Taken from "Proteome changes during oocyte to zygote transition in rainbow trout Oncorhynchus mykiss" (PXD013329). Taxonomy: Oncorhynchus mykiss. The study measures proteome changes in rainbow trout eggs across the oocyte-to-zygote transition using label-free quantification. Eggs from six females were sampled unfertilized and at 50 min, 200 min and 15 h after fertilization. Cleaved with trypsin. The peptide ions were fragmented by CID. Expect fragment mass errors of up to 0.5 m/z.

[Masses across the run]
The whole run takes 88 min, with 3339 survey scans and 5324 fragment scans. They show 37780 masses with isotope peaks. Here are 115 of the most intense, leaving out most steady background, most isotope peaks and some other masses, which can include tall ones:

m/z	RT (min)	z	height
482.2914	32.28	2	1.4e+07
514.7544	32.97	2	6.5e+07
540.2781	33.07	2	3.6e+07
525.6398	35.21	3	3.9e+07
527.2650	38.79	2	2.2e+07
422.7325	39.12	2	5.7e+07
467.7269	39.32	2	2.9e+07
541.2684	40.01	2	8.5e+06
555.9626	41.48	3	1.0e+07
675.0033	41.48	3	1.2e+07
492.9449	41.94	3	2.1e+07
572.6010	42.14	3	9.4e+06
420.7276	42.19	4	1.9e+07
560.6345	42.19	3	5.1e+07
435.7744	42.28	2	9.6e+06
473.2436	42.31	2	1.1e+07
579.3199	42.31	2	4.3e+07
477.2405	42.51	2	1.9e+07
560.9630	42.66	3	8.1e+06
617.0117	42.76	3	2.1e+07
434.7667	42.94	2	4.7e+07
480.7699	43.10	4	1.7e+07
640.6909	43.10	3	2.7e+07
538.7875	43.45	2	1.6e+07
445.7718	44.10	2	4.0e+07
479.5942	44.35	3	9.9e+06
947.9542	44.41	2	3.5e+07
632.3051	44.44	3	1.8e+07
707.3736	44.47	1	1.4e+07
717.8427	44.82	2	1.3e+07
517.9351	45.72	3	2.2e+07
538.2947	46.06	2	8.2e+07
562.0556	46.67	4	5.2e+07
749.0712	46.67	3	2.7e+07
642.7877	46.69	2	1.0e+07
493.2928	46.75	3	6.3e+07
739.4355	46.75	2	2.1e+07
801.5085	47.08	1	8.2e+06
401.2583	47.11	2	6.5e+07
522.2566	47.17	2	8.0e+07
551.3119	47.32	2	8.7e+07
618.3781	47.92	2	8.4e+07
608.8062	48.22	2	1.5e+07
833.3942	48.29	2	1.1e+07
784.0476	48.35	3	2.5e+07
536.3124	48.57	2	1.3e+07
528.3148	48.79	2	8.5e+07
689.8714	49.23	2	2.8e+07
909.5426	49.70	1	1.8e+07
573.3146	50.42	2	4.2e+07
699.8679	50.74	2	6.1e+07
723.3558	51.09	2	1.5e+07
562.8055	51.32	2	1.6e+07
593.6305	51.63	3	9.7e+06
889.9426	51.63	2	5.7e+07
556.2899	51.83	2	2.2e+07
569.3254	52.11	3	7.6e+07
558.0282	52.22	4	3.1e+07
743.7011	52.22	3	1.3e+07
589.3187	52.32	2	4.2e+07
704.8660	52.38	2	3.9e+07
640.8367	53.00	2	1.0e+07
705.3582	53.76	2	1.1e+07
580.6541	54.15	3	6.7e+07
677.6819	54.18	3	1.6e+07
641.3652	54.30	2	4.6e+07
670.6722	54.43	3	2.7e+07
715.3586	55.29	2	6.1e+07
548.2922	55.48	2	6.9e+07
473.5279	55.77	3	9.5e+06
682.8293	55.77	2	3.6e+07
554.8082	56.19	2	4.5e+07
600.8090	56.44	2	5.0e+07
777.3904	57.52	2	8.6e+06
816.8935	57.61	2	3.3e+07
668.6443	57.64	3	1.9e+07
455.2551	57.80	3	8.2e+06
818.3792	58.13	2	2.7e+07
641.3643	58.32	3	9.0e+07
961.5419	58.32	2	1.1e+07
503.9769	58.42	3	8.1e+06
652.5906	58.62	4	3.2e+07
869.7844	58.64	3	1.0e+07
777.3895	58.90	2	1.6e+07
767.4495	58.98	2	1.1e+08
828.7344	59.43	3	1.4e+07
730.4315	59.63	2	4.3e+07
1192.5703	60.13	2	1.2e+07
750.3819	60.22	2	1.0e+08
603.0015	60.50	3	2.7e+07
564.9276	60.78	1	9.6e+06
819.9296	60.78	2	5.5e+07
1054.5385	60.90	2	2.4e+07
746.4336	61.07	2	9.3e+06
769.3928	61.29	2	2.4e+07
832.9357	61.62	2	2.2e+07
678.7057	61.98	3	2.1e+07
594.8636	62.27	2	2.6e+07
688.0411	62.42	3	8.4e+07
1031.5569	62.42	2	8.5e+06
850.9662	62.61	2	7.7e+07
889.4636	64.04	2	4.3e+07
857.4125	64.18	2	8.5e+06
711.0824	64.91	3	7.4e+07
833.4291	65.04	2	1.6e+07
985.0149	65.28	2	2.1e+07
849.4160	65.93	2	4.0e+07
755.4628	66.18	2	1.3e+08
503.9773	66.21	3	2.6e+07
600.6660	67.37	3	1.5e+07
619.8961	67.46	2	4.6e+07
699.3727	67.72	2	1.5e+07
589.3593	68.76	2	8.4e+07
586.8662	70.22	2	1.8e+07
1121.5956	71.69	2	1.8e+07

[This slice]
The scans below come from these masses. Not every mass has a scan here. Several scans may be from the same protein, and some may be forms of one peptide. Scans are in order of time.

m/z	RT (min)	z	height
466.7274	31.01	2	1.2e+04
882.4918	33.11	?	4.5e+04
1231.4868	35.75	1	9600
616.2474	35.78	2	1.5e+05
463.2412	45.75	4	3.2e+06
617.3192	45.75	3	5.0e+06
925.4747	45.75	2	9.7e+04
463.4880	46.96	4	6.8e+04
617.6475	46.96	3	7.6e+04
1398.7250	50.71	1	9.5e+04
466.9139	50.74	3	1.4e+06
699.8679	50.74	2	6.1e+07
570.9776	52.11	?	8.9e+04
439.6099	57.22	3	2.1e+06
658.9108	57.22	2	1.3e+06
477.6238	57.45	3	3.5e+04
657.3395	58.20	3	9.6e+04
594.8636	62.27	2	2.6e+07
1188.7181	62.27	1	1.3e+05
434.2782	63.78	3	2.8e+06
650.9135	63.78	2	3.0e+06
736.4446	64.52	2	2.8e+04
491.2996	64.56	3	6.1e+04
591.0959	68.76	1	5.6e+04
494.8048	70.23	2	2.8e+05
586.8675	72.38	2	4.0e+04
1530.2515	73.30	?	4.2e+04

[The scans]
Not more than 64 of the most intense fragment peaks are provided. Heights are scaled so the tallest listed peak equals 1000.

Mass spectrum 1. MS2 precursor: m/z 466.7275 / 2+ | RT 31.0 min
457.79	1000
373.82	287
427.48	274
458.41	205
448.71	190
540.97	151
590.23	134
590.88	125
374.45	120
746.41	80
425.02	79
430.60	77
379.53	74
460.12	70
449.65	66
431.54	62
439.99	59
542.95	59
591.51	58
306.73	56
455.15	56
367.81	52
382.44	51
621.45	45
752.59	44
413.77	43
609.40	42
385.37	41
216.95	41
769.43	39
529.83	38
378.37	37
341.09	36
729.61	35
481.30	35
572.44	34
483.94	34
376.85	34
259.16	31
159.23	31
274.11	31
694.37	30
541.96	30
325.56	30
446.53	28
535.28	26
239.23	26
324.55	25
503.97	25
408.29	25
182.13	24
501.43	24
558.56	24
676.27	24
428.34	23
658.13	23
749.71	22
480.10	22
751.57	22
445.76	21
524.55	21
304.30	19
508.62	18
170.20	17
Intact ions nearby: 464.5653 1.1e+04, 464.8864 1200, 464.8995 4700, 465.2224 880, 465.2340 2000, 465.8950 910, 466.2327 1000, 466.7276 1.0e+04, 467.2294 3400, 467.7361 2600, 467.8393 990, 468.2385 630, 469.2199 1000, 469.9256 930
Peptide: ADHKIEGY
Posterior probability: 0.99
Other contenders: n/a
Fragment matches:
y1: 182.13
y2: 239.23
y4: 481.30
y5: 609.40
y6: 746.41
y6++: 373.82
b6: 694.37
b6-H2O: 676.27
parent-H2O++: 457.79

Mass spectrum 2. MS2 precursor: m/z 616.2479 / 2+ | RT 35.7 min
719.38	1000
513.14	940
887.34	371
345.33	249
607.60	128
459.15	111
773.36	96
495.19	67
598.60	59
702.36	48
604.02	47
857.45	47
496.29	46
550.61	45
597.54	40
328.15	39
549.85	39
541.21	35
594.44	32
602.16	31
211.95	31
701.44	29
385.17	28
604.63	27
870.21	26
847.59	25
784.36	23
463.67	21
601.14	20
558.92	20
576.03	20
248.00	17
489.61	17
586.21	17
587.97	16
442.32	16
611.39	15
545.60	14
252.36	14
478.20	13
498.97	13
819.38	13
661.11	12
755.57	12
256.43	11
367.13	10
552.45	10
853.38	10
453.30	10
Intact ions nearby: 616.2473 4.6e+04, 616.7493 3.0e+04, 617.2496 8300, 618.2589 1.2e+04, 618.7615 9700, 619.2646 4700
Peptide: DGPDQPYNPND
Posterior probability: 0.99
Other contenders: n/a
Fragment matches:
y3: 345.33
y4: 459.15
y6: 719.38
b4: 385.17
b5: 513.14
b7: 773.36
b8: 887.34
y3-NH3: 328.15
y6-H2O: 701.44
y6-NH3: 702.36
b5-H2O: 495.19
parent-H2O++: 607.60

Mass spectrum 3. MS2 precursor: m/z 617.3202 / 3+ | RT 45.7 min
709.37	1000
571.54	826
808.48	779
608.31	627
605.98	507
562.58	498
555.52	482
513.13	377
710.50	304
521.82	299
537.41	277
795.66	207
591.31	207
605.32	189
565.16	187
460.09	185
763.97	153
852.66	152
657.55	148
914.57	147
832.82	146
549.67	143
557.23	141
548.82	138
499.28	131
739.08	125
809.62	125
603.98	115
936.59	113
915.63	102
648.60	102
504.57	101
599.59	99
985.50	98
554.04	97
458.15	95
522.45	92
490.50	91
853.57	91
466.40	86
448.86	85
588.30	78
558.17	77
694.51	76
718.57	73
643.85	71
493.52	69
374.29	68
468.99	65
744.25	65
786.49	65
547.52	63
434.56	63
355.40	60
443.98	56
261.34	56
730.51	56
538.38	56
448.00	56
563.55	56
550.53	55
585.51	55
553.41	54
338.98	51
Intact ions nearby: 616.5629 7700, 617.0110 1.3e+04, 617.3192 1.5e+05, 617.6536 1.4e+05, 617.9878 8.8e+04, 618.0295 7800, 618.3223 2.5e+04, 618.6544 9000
Peptide: ADHKIEGYQVTAYLNK
Posterior probability: 0.99
Other contenders: n/a
Fragment matches:
y2: 261.34
y3: 374.29
y4: 537.41
y5: 608.31
y6: 709.37
y6++: 355.40
y7: 808.48
y8: 936.59
y8++: 468.99
y13++: 763.97
y14++: 832.82
y14+++: 555.52
b5: 565.16
b6: 694.51
b8: 914.57
b8++: 458.15
b9++: 521.82
b10++: 571.54
b12++: 657.55
b13++: 739.08
b14++: 795.66
b15++: 852.66
y5-NH3: 591.31
b8-H2O++: 448.86
b14-H2O++: 786.49
y4 M+1: 538.38
y6 M+1: 710.50
y7 M+1: 809.62
b8 M+1: 915.63

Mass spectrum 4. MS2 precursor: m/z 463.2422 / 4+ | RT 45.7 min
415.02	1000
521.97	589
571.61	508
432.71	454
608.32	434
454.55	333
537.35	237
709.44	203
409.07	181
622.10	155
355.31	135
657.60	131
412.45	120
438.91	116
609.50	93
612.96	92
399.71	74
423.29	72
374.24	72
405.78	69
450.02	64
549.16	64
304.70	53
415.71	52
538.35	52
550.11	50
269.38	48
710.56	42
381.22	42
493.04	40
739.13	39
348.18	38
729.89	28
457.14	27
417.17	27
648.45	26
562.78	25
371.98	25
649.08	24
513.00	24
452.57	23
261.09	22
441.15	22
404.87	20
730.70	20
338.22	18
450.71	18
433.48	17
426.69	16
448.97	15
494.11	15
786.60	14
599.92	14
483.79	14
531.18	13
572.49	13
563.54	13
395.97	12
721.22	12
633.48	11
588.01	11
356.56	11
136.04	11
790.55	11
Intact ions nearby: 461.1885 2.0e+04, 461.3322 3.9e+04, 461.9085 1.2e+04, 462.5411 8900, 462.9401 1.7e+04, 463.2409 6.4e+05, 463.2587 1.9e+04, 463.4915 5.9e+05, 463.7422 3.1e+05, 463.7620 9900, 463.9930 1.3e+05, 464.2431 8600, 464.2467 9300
Same neutral mass as scan 3, at another charge and at about the same time. Recurring here: that scan's b12++, b13++, y2, y3, y4, y5, y6 and y6++.
Peptide: ADHKIEGYQVTAYLNK
Posterior probability: 0.99
Other contenders: n/a
Fragment matches:
y2: 261.09
y3: 374.24
y4: 537.35
y5: 608.32
y5++: 304.70
y6: 709.44
y6++: 355.31
y7++: 404.87
b9++: 521.97
b10++: 571.61
b11++: 622.10
b11+++: 415.02
b12++: 657.60
b12+++: 438.91
b13++: 739.13
b11-H2O++: 612.96
y4 M+1: 538.35
y5 M+1: 609.50
y6 M+1: 710.56

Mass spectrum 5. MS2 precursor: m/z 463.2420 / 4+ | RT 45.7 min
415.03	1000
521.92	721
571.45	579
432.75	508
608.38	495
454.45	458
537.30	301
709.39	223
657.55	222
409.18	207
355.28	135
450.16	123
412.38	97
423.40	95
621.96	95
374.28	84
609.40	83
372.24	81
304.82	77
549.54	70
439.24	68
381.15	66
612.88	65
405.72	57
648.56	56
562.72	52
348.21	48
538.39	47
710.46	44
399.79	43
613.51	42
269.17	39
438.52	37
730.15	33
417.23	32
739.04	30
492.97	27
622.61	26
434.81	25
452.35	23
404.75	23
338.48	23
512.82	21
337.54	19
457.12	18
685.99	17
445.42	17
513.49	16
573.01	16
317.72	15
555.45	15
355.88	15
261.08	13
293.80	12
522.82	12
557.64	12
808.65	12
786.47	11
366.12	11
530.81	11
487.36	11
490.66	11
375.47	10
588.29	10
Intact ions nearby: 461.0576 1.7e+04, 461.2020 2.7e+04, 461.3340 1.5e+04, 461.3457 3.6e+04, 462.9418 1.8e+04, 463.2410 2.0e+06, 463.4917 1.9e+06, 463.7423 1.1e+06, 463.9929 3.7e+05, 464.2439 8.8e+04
Same neutral mass as scan 3, in a different charge state and at about the same time. Shared peaks include scan 3's b10++, b12++, b13++, y3, y4, y5, y6 and y6++.
Peptide: ADHKIEGYQVTAYLNK
Posterior probability: 0.99
Other contenders: n/a
Fragment matches:
y3: 374.28
y4: 537.30
y5: 608.38
y6: 709.39
y6++: 355.28
b4: 452.35
b9++: 521.92
b10++: 571.45
b11++: 621.96
b11+++: 415.03
b12++: 657.55
b13++: 739.04
y3 M+1: 375.47
y4 M+1: 538.39
y5 M+1: 609.40
y6 M+1: 710.46

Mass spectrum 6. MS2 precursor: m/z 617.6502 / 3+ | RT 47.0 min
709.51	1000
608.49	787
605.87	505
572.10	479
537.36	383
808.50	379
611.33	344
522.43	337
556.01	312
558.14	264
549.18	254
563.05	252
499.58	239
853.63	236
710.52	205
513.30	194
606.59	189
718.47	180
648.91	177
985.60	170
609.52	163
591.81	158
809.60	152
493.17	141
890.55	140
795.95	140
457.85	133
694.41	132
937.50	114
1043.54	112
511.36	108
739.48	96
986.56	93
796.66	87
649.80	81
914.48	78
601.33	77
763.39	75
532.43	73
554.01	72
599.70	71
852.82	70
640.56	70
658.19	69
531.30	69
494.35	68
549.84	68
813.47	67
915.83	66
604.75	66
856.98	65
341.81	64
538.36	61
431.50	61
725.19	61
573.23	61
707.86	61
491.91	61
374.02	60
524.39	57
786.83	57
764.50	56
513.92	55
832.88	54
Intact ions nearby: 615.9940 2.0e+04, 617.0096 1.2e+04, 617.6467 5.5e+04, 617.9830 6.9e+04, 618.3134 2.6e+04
Compared with scan 4, this peptide measures about 0.99 Da heavier. Shared peaks include that scan's b9++, b10++, b13++, y4, y5 and y6.
Peptide: ADHKIEGYQ[Deamidated]VTAYLNK
Posterior probability: 0.98
Other contenders: n/a
Fragment matches:
y4: 537.36
y5: 608.49
y6: 709.51
y7: 808.50
y8: 937.50
y14+++: 556.01
y15++: 890.55
b6: 694.41
b8: 914.48
b8++: 457.85
b9: 1043.54
b9++: 522.43
b10++: 572.10
b12++: 658.19
b13++: 739.48
b14++: 795.95
b9-H2O++: 513.30
b12-H2O++: 648.91
y4 M+1: 538.36
y5 M+1: 609.52
y6 M+1: 710.52
y7 M+1: 809.60

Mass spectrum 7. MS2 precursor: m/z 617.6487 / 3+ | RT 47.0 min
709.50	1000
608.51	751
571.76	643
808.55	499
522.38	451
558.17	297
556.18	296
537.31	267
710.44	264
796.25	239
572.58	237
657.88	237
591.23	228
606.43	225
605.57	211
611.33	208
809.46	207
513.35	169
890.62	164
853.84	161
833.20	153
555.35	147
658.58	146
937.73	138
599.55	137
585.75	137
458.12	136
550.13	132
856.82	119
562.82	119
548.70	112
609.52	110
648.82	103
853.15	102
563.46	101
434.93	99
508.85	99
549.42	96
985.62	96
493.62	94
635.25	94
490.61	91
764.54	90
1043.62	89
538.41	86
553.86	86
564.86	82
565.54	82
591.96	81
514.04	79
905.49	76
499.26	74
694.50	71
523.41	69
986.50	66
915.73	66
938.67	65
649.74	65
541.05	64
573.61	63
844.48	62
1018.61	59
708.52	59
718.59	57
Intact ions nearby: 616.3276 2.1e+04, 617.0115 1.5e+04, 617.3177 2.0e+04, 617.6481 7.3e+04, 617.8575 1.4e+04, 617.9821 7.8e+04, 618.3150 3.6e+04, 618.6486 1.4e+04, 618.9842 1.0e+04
Same precursor as scan 6 and at about the same time. Recurring here: that scan's b12++, b14++, y4, y5, y6, y7, y8 and y15++.
Peptide: ADHKIEGYQ[Deamidated]VTAYLNK
Posterior probability: 0.80
Other contenders: n/a
Fragment matches:
y4: 537.31
y5: 608.51
y6: 709.50
y7: 808.55
y8: 937.73
y13++: 764.54
y14++: 833.20
y15++: 890.62
b5: 565.54
b6: 694.50
b8++: 458.12
b9: 1043.62
b9++: 522.38
b10++: 571.76
b12++: 657.88
b14++: 796.25
b15++: 853.15
y4 M+1: 538.41
y5 M+1: 609.52
y6 M+1: 710.44
y7 M+1: 809.46
y8 M+1: 938.67

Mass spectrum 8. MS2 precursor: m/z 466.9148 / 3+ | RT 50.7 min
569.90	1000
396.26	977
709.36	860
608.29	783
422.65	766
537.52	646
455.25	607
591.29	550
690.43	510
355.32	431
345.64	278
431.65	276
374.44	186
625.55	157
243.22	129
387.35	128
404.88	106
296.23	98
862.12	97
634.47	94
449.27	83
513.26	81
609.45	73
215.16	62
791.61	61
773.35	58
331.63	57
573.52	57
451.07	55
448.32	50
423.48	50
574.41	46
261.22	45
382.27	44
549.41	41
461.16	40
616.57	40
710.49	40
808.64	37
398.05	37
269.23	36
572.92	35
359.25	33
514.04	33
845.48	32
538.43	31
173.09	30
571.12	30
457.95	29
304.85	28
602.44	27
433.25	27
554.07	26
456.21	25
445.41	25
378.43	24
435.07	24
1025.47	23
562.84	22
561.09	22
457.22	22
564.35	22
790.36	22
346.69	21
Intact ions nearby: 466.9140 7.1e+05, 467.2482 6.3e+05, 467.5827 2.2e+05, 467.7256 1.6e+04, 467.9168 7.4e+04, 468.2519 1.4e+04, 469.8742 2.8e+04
Compared with scan 3, the neutral mass is about 451.22 Da lighter. The peaks in common include that scan's y2, y3, y4, y5, y6, y6++ and y7. Moved by the same mass, divided by the ion's charge: scan 3's b6 to 243.22 (b2 here), b10++ to 345.64 (b6++ here), b12++ to 431.65 (b8++ here), b13++ to 513.26 (b9++ here), b14++ to 569.90 (b10++ here).
Peptide: IEGYQVTAYLNK
Posterior probability: 0.99
Other contenders: n/a
Fragment matches:
y2: 261.22
y3: 374.44
y4: 537.52
y5: 608.29
y6: 709.36
y6++: 355.32
y7: 808.64
y7++: 404.88
b2: 243.22
b5: 591.29
b6: 690.43
b6++: 345.64
b7++: 396.26
b8++: 431.65
b9: 1025.47
b9++: 513.26
b10++: 569.90
y11-H2O++: 634.47
b7-H2O++: 387.35
b8-H2O++: 422.65
a2: 215.16
y4 M+1: 538.43
y5 M+1: 609.45
y6 M+1: 710.49

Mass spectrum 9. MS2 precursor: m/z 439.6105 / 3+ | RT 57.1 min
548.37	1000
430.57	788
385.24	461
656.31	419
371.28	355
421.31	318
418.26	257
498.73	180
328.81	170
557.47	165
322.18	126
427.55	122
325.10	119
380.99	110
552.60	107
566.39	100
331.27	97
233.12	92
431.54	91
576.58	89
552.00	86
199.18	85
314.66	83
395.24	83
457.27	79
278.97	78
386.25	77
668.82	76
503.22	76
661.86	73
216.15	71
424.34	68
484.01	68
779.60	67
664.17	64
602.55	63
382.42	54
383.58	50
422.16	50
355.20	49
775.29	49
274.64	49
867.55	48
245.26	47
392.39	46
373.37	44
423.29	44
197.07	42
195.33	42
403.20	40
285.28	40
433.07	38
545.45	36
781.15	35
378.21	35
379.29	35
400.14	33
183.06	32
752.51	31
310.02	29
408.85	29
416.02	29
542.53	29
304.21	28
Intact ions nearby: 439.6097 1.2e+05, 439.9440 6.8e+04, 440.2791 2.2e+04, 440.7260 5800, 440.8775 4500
Peptide: KLAPM[Oxidation]VIILFR
Posterior probability: 0.90
Other contenders: n/a
Fragment matches:
y2: 322.18
y4: 548.37
y5++: 331.27
y6++: 380.99
b5: 557.47
b6: 656.31
b6++: 328.81
b7++: 385.24
b9++: 498.73
y2-H2O: 304.21
y3-NH3: 418.26
a3: 285.28

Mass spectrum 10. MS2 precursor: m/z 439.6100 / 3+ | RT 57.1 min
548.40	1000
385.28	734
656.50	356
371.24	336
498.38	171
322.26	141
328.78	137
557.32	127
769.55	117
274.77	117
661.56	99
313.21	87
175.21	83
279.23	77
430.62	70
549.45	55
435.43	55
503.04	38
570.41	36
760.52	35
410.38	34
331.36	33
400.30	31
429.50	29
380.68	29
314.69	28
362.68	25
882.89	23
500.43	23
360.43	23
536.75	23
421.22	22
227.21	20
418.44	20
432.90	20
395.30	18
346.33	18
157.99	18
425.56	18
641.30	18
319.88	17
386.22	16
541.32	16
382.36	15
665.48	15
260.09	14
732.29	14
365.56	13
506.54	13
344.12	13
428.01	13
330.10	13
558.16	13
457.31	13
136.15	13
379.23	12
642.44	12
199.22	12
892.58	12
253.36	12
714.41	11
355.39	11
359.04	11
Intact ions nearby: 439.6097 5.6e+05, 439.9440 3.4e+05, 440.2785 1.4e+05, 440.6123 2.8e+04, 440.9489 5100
Same precursor as scan 9 and at about the same time. The peaks in common include that scan's b5, b6, b6++, b7++, b9++, y2, y4 and y5++.
Peptide: KLAPM[Oxidation]VIILFR
Posterior probability: 0.98
Other contenders: n/a
Fragment matches:
y1: 175.21
y2: 322.26
y3: 435.43
y4: 548.40
y4++: 274.77
y5: 661.56
y5++: 331.36
y6: 760.52
y8++: 503.04
b3: 313.21
b4: 410.38
b5: 557.32
b5++: 279.23
b6: 656.50
b6++: 328.78
b7: 769.55
b7++: 385.28
b9++: 498.38
y4 M+1: 549.45
b5 M+1: 558.16

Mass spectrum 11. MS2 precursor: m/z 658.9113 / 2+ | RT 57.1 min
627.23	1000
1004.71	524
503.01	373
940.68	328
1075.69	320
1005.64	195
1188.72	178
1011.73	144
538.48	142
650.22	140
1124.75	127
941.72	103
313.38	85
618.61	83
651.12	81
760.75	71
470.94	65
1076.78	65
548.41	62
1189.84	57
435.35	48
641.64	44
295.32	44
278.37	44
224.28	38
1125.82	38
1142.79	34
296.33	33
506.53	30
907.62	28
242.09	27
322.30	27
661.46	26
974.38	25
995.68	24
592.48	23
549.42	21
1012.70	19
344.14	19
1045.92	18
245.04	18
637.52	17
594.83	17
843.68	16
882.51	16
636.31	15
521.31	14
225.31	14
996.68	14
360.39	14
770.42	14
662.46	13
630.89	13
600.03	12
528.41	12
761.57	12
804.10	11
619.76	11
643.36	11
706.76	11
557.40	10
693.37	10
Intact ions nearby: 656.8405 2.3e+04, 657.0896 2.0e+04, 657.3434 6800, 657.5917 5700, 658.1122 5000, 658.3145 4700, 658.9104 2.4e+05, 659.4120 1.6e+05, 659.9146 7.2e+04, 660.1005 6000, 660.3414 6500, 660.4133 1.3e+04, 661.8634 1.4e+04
The same neutral mass as scan 10, in a different charge state and at about the same time. Recurring here: that scan's b3, b5, y2, y3, y4, y5 and y8++.
Peptide: KLAPM[Oxidation]VIILFR
Posterior probability: 0.99
Other contenders: n/a
Fragment matches:
y2: 322.30
y3: 435.35
y4: 548.41
y5: 661.46
y7: 907.62
y8: 1004.71
y8++: 503.01
y9: 1075.69
y9++: 538.48
y10: 1188.72
b3: 313.38
b5: 557.40
b9: 995.68
b10: 1142.79
b2-H2O: 224.28
b3-H2O: 295.32
b10-H2O: 1124.75
parent-H2O++: 650.22
y4 M+1: 549.42
y5 M+1: 662.46
b9 M+1: 996.68
y8 M+1: 1005.64
y9 M+1: 1076.78
y10 M+1: 1189.84

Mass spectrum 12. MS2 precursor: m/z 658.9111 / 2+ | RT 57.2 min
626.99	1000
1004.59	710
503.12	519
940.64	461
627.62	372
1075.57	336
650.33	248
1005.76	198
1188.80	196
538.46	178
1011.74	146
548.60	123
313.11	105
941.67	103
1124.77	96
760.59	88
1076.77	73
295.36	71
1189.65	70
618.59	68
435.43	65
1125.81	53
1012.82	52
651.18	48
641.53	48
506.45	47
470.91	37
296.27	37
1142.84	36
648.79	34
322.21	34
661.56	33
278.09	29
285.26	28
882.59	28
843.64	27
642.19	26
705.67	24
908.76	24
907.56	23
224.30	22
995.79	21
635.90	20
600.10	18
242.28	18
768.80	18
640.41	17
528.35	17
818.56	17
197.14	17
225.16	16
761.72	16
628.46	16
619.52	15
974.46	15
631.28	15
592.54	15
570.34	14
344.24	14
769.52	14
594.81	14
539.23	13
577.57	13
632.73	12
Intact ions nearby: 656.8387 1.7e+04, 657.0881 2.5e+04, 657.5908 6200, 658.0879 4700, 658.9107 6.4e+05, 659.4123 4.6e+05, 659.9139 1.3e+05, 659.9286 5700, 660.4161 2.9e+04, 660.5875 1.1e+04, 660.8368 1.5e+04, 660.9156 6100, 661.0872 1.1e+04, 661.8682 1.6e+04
The same precursor as scan 11 and at about the same time. Recurring here: that scan's y4, y5, y7, y8, y8++, y9, y9++ and y10.
Peptide: KLAPM[Oxidation]VIILFR
Posterior probability: 0.99
Other contenders: n/a
Fragment matches:
y2: 322.21
y3: 435.43
y4: 548.60
y5: 661.56
y6: 760.59
y7: 907.56
y8: 1004.59
y8++: 503.12
y9: 1075.57
y9++: 538.46
y10: 1188.80
b3: 313.11
b8: 882.59
b9: 995.79
b10: 1142.84
b2-H2O: 224.30
b3-H2O: 295.36
b10-H2O: 1124.77
a3: 285.26
y6 M+1: 761.72
y8 M+1: 1005.76
y9 M+1: 1076.77
y10 M+1: 1189.65

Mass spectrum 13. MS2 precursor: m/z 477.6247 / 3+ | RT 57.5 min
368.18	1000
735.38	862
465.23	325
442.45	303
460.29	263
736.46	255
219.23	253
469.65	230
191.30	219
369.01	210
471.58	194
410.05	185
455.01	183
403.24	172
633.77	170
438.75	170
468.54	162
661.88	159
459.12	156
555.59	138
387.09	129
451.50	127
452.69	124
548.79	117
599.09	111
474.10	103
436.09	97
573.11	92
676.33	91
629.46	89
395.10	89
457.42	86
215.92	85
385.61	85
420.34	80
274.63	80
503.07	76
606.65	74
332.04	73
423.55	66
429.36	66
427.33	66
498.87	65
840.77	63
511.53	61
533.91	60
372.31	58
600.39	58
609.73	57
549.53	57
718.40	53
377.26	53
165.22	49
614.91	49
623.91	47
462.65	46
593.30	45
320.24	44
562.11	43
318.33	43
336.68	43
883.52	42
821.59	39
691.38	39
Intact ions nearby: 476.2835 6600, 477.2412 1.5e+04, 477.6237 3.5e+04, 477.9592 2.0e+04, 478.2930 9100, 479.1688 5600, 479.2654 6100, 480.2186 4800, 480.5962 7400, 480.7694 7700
Peptide: unassigned

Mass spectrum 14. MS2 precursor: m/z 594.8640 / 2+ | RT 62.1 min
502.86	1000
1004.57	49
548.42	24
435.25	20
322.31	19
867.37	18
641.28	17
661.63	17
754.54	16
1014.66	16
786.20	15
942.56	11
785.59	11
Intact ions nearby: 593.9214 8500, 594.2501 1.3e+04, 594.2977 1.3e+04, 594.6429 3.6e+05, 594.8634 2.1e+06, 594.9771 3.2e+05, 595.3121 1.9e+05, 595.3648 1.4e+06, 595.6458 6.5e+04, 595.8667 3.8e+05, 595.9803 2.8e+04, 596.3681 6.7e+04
Against scan 12, this peptide measures about 128.09 Da lighter. Recurring here: scan 12's y2, y4, y8 and y8++. Shifted by that mass: scan 12's b8 to 754.54 (b7 here), b10 to 1014.66 (b9 here).
Peptide: LAPM[Oxidation]VIILFR
Posterior probability: 0.98
Other contenders: n/a
Fragment matches:
y2: 322.31
y4: 548.42
y8: 1004.57
y8++: 502.86
b7: 754.54
b9: 1014.66

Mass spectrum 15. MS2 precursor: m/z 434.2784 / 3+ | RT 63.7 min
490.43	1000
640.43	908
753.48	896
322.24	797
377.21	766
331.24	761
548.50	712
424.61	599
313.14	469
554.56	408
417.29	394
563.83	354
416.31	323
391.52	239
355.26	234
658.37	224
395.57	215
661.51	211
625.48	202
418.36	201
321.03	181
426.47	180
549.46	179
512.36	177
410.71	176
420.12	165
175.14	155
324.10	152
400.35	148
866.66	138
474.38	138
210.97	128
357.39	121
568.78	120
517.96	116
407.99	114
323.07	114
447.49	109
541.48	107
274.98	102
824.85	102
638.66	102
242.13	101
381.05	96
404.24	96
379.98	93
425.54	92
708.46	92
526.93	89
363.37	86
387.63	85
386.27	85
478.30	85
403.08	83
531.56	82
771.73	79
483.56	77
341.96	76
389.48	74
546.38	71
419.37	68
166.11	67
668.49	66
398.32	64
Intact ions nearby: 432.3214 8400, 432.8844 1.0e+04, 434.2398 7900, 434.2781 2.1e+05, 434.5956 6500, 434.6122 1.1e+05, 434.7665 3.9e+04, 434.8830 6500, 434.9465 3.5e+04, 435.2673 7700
Compared with scan 12, the neutral mass is about 15.99 Da lighter. Recurring here: that scan's b3, y2, y4 and y5. Shifted by that mass: that scan's b8 to 866.66.
Peptide: KLAPMVIILFR
Posterior probability: 0.99
Other contenders: n/a
Fragment matches:
y1: 175.14
y2: 322.24
y4: 548.50
y5: 661.51
y5++: 331.24
y6++: 381.05
b3: 313.14
b5: 541.48
b6: 640.43
b6++: 321.03
b7: 753.48
b7++: 377.21
b8: 866.66
b9++: 490.43
b10++: 563.83
y3-H2O: 417.29
y4 M+1: 549.46

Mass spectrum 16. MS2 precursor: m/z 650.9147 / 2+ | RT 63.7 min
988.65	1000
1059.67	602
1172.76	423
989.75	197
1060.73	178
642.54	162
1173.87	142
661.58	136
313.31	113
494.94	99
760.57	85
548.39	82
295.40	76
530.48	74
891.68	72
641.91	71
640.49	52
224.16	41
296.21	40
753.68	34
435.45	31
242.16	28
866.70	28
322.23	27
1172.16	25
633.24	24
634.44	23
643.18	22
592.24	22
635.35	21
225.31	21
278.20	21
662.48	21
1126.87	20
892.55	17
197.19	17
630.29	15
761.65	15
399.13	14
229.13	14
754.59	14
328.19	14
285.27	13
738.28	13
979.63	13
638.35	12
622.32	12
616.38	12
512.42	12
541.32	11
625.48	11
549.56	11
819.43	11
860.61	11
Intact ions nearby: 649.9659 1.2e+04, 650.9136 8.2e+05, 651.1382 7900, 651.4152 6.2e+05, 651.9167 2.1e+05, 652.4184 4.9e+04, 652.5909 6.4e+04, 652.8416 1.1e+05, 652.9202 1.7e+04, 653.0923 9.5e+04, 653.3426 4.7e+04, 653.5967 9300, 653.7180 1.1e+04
The same neutral mass as scan 15, at another charge and at about the same time. Recurring here: that scan's b3, b6, b7, b8, y2, y4 and y5.
Peptide: KLAPMVIILFR
Posterior probability: 0.99
Other contenders: n/a
Fragment matches:
y2: 322.23
y3: 435.45
y4: 548.39
y5: 661.58
y6: 760.57
y7: 891.68
y8: 988.65
y8++: 494.94
y9: 1059.67
y10: 1172.76
b2: 242.16
b3: 313.31
b6: 640.49
b7: 753.68
b8: 866.70
b2-H2O: 224.16
b3-H2O: 295.40
parent-H2O++: 641.91
y4 M+1: 549.56
y5 M+1: 662.48
b7 M+1: 754.59
y6 M+1: 761.65
y7 M+1: 892.55
y8 M+1: 989.75
y9 M+1: 1060.73
y10 M+1: 1173.87

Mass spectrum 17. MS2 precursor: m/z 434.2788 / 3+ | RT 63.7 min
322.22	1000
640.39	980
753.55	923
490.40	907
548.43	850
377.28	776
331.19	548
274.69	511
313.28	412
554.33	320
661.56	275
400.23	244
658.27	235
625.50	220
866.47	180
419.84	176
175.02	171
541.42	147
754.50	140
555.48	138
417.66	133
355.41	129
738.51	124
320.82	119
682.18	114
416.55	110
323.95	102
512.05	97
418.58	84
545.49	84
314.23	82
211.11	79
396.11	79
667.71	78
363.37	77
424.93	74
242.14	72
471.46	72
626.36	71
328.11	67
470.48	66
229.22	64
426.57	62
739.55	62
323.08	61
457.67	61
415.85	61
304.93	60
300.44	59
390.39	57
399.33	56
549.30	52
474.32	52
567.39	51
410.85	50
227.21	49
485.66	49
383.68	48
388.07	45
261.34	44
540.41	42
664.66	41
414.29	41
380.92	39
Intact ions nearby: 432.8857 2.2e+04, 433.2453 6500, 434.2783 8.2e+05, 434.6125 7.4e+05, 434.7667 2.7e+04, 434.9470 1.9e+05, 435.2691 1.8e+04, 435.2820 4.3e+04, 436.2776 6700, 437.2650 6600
The same neutral mass as scan 16, at another charge and at about the same time. Shared peaks include that scan's b3, b6, b7, b8, y2, y4 and y5.
Peptide: KLAPMVIILFR
Posterior probability: 0.99
Other contenders: n/a
Fragment matches:
y1: 175.02
y2: 322.22
y4: 548.43
y4++: 274.69
y5: 661.56
y5++: 331.19
y6++: 380.92
b3: 313.28
b5: 541.42
b6: 640.39
b6++: 320.82
b7: 753.55
b7++: 377.28
b8: 866.47
b9++: 490.40
y4 M+1: 549.30
b7 M+1: 754.50

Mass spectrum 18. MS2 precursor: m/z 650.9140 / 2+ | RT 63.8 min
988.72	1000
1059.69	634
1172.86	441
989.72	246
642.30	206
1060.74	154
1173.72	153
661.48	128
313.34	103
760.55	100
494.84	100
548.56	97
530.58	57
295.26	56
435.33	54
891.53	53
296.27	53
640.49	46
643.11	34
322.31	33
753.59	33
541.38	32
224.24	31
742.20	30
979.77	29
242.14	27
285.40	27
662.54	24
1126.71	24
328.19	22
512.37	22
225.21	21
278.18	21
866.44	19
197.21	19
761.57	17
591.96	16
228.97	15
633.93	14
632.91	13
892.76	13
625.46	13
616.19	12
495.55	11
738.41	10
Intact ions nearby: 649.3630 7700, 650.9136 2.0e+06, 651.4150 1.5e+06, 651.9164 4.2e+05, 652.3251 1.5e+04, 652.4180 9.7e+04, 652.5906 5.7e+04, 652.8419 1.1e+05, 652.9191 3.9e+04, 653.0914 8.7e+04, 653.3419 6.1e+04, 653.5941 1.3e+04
The same neutral mass as scan 15, in a different charge state and at about the same time. Shared peaks include scan 15's b3, b5, b6, b7, y2, y4 and y5.
Peptide: KLAPMVIILFR
Posterior probability: 0.99
Other contenders: n/a
Fragment matches:
y2: 322.31
y3: 435.33
y4: 548.56
y5: 661.48
y6: 760.55
y7: 891.53
y8: 988.72
y8++: 494.84
y9: 1059.69
y10: 1172.86
b2: 242.14
b3: 313.34
b5: 541.38
b6: 640.49
b7: 753.59
b9: 979.77
b10: 1126.71
b2-H2O: 224.24
b3-H2O: 295.26
a3: 285.40
parent-H2O++: 642.30
y5 M+1: 662.54
y6 M+1: 761.57
y8 M+1: 989.72
y9 M+1: 1060.74
y10 M+1: 1173.72

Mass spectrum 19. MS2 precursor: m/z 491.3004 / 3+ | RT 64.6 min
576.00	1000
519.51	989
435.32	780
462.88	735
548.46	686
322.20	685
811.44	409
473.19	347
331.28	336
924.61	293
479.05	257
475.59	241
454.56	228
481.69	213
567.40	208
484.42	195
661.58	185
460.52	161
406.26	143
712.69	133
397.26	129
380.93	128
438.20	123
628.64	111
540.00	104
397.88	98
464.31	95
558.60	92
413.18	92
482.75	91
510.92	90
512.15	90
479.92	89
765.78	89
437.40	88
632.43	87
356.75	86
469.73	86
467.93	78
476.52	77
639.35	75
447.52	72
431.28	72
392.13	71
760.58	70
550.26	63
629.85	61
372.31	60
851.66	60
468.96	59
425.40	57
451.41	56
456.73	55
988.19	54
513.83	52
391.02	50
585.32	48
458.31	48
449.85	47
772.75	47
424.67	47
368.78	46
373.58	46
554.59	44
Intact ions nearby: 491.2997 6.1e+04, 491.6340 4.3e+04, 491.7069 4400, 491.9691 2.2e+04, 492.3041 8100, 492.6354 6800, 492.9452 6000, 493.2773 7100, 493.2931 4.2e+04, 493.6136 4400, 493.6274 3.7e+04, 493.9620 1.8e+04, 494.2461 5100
Relative to scan 16, the neutral mass is about 171.06 Da heavier. The peaks in common include that scan's y2, y3, y4, y5 and y6. Moved by the same mass: scan 16's b2 to 413.18 (b4 here), b3 to 484.42 (b5 here), b6 to 811.44 (b8 here), b7 to 924.61 (b9 here).
Peptide: GNKLAPMVIILFR
Posterior probability: 0.99
Other contenders: n/a
Fragment matches:
y2: 322.20
y3: 435.32
y4: 548.46
y5: 661.58
y5++: 331.28
y6: 760.58
y6++: 380.93
b4: 413.18
b5: 484.42
b7++: 356.75
b8: 811.44
b8++: 406.26
b9: 924.61
b9++: 462.88
b10++: 519.51
b11++: 576.00
b8-H2O++: 397.26

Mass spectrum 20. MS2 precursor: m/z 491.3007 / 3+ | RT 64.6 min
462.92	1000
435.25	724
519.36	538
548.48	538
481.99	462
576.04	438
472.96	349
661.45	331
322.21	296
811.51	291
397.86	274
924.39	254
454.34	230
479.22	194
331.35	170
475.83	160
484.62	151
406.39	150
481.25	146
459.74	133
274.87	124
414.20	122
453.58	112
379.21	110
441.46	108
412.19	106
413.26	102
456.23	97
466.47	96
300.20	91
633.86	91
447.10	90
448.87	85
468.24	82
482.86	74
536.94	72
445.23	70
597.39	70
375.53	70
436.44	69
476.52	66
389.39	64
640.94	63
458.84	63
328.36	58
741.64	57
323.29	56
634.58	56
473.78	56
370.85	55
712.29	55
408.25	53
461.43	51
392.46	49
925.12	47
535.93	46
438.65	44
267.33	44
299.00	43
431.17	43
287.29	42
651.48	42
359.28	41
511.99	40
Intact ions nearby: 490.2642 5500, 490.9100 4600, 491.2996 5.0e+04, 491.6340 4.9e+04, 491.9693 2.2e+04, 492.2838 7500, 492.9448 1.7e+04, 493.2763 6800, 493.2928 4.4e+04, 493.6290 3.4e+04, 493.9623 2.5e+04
Same precursor as scan 19 and at about the same time. Recurring here: that scan's b9++, b10++, b11++, y2, y3, y4, y5 and y5++.
Peptide: GNKLAPMVIILFR
Posterior probability: 0.99
Other contenders: n/a
Fragment matches:
y2: 322.21
y3: 435.25
y4: 548.48
y4++: 274.87
y5: 661.45
y5++: 331.35
b3: 300.20
b8: 811.51
b8++: 406.39
b9++: 462.92
b10++: 519.36
b11++: 576.04
y3 M+1: 436.44

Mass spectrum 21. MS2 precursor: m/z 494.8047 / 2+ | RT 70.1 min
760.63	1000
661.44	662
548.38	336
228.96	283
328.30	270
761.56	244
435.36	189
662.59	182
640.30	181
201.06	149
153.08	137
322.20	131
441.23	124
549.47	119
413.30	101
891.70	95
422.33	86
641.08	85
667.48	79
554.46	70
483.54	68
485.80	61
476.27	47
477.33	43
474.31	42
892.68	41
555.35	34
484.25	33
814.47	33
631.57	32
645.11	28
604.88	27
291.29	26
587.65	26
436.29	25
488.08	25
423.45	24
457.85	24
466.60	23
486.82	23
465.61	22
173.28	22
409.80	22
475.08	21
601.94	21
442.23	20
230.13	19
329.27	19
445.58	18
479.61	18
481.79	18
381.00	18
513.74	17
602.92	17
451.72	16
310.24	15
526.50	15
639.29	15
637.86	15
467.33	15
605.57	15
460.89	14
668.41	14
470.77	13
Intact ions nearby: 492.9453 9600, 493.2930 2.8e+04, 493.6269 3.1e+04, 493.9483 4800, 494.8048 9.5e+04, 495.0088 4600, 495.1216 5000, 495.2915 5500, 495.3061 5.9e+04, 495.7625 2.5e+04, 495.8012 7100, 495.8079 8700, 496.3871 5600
Against scan 15, this peptide measures about 312.22 Da lighter. Recurring here: scan 15's y2, y4 and y5. Moved by the same mass: that scan's b5 to 228.96 (b2 here), b6 to 328.30 (b3 here), b7 to 441.23 (b4 here), b8 to 554.46 (b5 here).
Peptide: PMVIILFR
Posterior probability: 0.99
Other contenders: n/a
Fragment matches:
y2: 322.20
y3: 435.36
y4: 548.38
y5: 661.44
y6: 760.63
y7: 891.70
b2: 228.96
b3: 328.30
b4: 441.23
b5: 554.46
b6: 667.48
b7: 814.47
a2: 201.06
a4: 413.30
y3 M+1: 436.29
b4 M+1: 442.23
y4 M+1: 549.47
b5 M+1: 555.35
y5 M+1: 662.59
b6 M+1: 668.41
y6 M+1: 761.56
y7 M+1: 892.68

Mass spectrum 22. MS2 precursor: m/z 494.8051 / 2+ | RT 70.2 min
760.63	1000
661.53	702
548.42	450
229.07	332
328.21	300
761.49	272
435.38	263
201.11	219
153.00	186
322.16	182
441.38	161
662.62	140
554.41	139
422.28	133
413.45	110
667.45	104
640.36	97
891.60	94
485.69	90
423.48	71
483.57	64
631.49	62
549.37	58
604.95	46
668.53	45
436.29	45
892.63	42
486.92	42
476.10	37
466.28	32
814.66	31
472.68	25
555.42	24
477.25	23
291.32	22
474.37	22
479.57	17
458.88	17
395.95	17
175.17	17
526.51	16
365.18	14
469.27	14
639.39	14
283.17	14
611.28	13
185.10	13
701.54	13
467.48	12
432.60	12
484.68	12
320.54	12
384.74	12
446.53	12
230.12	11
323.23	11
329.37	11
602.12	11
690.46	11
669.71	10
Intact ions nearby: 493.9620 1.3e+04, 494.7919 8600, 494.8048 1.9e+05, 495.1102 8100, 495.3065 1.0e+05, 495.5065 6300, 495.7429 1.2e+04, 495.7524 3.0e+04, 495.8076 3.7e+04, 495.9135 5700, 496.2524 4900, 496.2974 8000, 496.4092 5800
The same precursor as scan 21 and at about the same time. The peaks in common include that scan's b6, b7, y2, y3, y4, y5, y6 and y7.
Peptide: PMVIILFR
Posterior probability: 0.99
Other contenders: n/a
Fragment matches:
y2: 322.16
y3: 435.38
y4: 548.42
y5: 661.53
y6: 760.63
y7: 891.60
b2: 229.07
b3: 328.21
b4: 441.38
b5: 554.41
b6: 667.45
b7: 814.66
a2: 201.11
parent-H2O++: 485.69
y3 M+1: 436.29
y4 M+1: 549.37
b5 M+1: 555.42
y5 M+1: 662.62
b6 M+1: 668.53
y6 M+1: 761.49
y7 M+1: 892.63

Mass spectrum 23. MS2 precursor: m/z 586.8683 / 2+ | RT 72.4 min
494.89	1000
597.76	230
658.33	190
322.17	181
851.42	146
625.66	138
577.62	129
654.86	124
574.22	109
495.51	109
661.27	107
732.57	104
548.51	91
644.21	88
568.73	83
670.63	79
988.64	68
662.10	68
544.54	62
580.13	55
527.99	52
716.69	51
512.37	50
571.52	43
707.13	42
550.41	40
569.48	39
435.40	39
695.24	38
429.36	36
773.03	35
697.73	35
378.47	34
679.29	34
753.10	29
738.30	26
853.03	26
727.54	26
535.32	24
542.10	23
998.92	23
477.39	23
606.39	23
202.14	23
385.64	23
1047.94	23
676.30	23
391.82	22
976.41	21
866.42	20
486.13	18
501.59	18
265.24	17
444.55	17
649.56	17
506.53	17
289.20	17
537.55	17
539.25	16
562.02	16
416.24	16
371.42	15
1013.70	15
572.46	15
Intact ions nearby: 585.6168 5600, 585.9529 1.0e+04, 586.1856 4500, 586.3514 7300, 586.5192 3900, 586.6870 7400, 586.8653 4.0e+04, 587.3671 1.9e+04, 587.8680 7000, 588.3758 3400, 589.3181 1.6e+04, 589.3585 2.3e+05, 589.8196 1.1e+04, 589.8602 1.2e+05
Relative to scan 14, this peptide measures about 15.99 Da lighter. Shared peaks include that scan's y2 and y4. Shifted by that mass, divided by the ion's charge: scan 14's b7 to 738.30, y8 to 988.64, y8++ to 494.89.
Peptide: LAPMVIILFR
Posterior probability: 0.98
Other contenders: n/a
Fragment matches:
y2: 322.17
y3: 435.40
y4: 548.51
y5: 661.27
y8: 988.64
y8++: 494.89
b5: 512.37
b7: 738.30
b8: 851.42
parent-H2O++: 577.62

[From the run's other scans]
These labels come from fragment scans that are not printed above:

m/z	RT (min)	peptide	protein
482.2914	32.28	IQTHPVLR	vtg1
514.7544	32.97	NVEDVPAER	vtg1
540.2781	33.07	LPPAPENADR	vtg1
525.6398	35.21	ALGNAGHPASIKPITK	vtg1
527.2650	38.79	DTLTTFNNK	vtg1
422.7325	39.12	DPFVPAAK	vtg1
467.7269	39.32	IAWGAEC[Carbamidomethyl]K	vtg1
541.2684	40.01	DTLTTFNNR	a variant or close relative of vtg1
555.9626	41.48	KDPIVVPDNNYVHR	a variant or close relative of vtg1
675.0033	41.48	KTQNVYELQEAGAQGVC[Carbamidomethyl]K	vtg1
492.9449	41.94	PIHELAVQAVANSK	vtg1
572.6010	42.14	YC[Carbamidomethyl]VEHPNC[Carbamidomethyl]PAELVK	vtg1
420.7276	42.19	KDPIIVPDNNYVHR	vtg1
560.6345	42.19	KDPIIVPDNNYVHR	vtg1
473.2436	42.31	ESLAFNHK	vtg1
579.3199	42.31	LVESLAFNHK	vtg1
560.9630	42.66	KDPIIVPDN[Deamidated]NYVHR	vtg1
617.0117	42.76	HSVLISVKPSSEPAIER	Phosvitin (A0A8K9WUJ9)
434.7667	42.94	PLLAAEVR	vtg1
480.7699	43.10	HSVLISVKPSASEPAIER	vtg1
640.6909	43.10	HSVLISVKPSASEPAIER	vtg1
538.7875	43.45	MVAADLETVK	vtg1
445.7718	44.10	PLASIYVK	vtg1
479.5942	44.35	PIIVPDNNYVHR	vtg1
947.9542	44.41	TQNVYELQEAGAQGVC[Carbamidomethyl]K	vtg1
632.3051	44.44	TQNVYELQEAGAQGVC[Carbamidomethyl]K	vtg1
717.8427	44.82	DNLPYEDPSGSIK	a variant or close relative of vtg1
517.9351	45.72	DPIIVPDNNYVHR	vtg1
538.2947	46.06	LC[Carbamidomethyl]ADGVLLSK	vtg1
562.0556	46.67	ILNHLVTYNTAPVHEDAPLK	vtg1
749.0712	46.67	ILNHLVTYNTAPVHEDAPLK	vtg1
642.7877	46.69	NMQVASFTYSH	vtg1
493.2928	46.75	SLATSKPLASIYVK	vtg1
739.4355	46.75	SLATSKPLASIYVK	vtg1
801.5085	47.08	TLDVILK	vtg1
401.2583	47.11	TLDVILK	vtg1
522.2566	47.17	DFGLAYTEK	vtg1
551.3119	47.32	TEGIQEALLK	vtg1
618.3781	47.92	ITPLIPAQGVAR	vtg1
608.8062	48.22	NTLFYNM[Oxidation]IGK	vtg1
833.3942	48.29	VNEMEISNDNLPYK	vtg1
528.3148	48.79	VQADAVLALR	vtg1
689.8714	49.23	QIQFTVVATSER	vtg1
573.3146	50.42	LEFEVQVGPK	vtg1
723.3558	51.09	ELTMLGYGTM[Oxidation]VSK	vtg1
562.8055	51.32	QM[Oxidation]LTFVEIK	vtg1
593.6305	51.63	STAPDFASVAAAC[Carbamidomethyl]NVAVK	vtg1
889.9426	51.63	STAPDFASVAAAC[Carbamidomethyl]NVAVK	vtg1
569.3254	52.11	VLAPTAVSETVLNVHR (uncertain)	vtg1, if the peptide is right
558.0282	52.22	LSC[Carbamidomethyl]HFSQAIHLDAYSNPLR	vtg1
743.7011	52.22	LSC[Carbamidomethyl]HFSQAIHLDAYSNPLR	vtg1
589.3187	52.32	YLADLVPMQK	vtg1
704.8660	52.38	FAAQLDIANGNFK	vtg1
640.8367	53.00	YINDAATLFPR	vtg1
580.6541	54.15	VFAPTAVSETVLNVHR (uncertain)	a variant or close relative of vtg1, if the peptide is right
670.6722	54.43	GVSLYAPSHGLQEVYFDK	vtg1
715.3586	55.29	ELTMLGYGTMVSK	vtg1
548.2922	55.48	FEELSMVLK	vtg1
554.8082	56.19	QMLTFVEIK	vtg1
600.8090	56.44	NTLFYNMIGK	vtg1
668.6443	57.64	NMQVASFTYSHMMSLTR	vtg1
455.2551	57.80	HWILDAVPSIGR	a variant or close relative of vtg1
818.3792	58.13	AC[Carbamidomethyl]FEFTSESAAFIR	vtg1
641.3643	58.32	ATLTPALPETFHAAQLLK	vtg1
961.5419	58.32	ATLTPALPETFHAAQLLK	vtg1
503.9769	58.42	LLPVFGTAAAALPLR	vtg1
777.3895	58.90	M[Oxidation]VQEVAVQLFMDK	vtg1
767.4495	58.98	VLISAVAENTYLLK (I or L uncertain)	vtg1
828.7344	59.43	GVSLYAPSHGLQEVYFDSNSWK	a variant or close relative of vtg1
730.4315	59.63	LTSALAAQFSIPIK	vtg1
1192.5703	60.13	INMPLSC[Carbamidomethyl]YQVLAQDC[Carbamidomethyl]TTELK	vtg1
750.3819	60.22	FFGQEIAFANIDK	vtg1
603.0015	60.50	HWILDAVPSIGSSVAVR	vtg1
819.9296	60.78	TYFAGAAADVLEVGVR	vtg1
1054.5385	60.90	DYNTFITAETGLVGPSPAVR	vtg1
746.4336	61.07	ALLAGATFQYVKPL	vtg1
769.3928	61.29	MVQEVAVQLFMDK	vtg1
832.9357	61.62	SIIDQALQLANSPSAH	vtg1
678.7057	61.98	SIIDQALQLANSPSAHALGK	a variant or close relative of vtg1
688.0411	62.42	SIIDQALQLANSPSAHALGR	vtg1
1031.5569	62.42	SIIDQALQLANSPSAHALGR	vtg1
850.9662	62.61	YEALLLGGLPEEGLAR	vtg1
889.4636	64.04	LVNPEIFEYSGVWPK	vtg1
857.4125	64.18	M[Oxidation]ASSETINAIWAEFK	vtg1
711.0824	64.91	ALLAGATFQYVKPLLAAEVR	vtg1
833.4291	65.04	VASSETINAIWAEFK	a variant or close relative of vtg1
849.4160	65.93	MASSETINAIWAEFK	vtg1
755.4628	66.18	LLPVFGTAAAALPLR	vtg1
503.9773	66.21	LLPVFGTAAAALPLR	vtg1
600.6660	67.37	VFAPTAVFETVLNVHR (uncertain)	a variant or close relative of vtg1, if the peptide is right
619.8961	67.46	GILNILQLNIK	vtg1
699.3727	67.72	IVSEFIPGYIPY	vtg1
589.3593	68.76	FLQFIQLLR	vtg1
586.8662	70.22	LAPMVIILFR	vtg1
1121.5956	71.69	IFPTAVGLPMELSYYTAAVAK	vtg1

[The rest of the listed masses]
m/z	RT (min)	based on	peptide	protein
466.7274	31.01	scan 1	ADHKIEGY	vtg1
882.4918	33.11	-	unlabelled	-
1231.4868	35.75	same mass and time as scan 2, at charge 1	DGPDQPYNPND	vtg1
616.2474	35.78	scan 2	DGPDQPYNPND	vtg1
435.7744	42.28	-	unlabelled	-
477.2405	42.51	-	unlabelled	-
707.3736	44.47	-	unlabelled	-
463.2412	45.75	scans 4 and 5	ADHKIEGYQVTAYLNK	vtg1
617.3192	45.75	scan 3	ADHKIEGYQVTAYLNK	vtg1
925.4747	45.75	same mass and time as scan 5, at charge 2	ADHKIEGYQVTAYLNK	vtg1
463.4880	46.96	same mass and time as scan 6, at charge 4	ADHKIEGYQ[Deamidated]VTAYLNK	vtg1
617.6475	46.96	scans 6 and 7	ADHKIEGYQ[Deamidated]VTAYLNK	vtg1
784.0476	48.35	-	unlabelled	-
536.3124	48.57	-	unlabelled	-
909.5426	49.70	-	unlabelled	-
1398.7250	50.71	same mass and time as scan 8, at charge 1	IEGYQVTAYLNK	vtg1
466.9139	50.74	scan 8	IEGYQVTAYLNK	vtg1
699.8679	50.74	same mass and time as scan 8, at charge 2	IEGYQVTAYLNK	vtg1
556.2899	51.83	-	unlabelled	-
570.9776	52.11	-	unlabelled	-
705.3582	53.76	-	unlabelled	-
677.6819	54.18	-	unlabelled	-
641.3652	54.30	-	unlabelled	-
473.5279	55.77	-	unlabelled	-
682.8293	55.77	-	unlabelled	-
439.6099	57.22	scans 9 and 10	KLAPM[Oxidation]VIILFR	vtg1
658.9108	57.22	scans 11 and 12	KLAPM[Oxidation]VIILFR	vtg1
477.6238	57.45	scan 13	unlabelled	-
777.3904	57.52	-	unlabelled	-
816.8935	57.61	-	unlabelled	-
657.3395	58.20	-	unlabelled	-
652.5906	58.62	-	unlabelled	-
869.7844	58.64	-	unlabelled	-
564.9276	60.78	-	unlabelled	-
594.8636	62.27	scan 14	LAPM[Oxidation]VIILFR	vtg1
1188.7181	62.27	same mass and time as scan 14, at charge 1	LAPM[Oxidation]VIILFR	vtg1
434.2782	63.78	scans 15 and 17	KLAPMVIILFR	vtg1
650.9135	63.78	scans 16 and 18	KLAPMVIILFR	vtg1
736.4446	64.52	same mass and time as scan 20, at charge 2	GNKLAPMVIILFR	vtg1
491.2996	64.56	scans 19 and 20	GNKLAPMVIILFR	vtg1
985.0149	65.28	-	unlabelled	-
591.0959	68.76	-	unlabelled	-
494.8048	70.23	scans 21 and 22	PMVIILFR	vtg1
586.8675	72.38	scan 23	LAPMVIILFR	vtg1
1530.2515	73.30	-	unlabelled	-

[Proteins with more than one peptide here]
- Scans 1, 2, 3, 4, 5, 6, 8, 9, 10, 11, 12, 14, 15, 16, 17, 18, 19, 20, 21, 22 and 23: 8 peptides of Vitellogenin (vtg1, Q92093). These scans cover residues 1134-1144, 1182-1194 and 1198-1213 of its 1659 residues. Scan 7 may belong here too.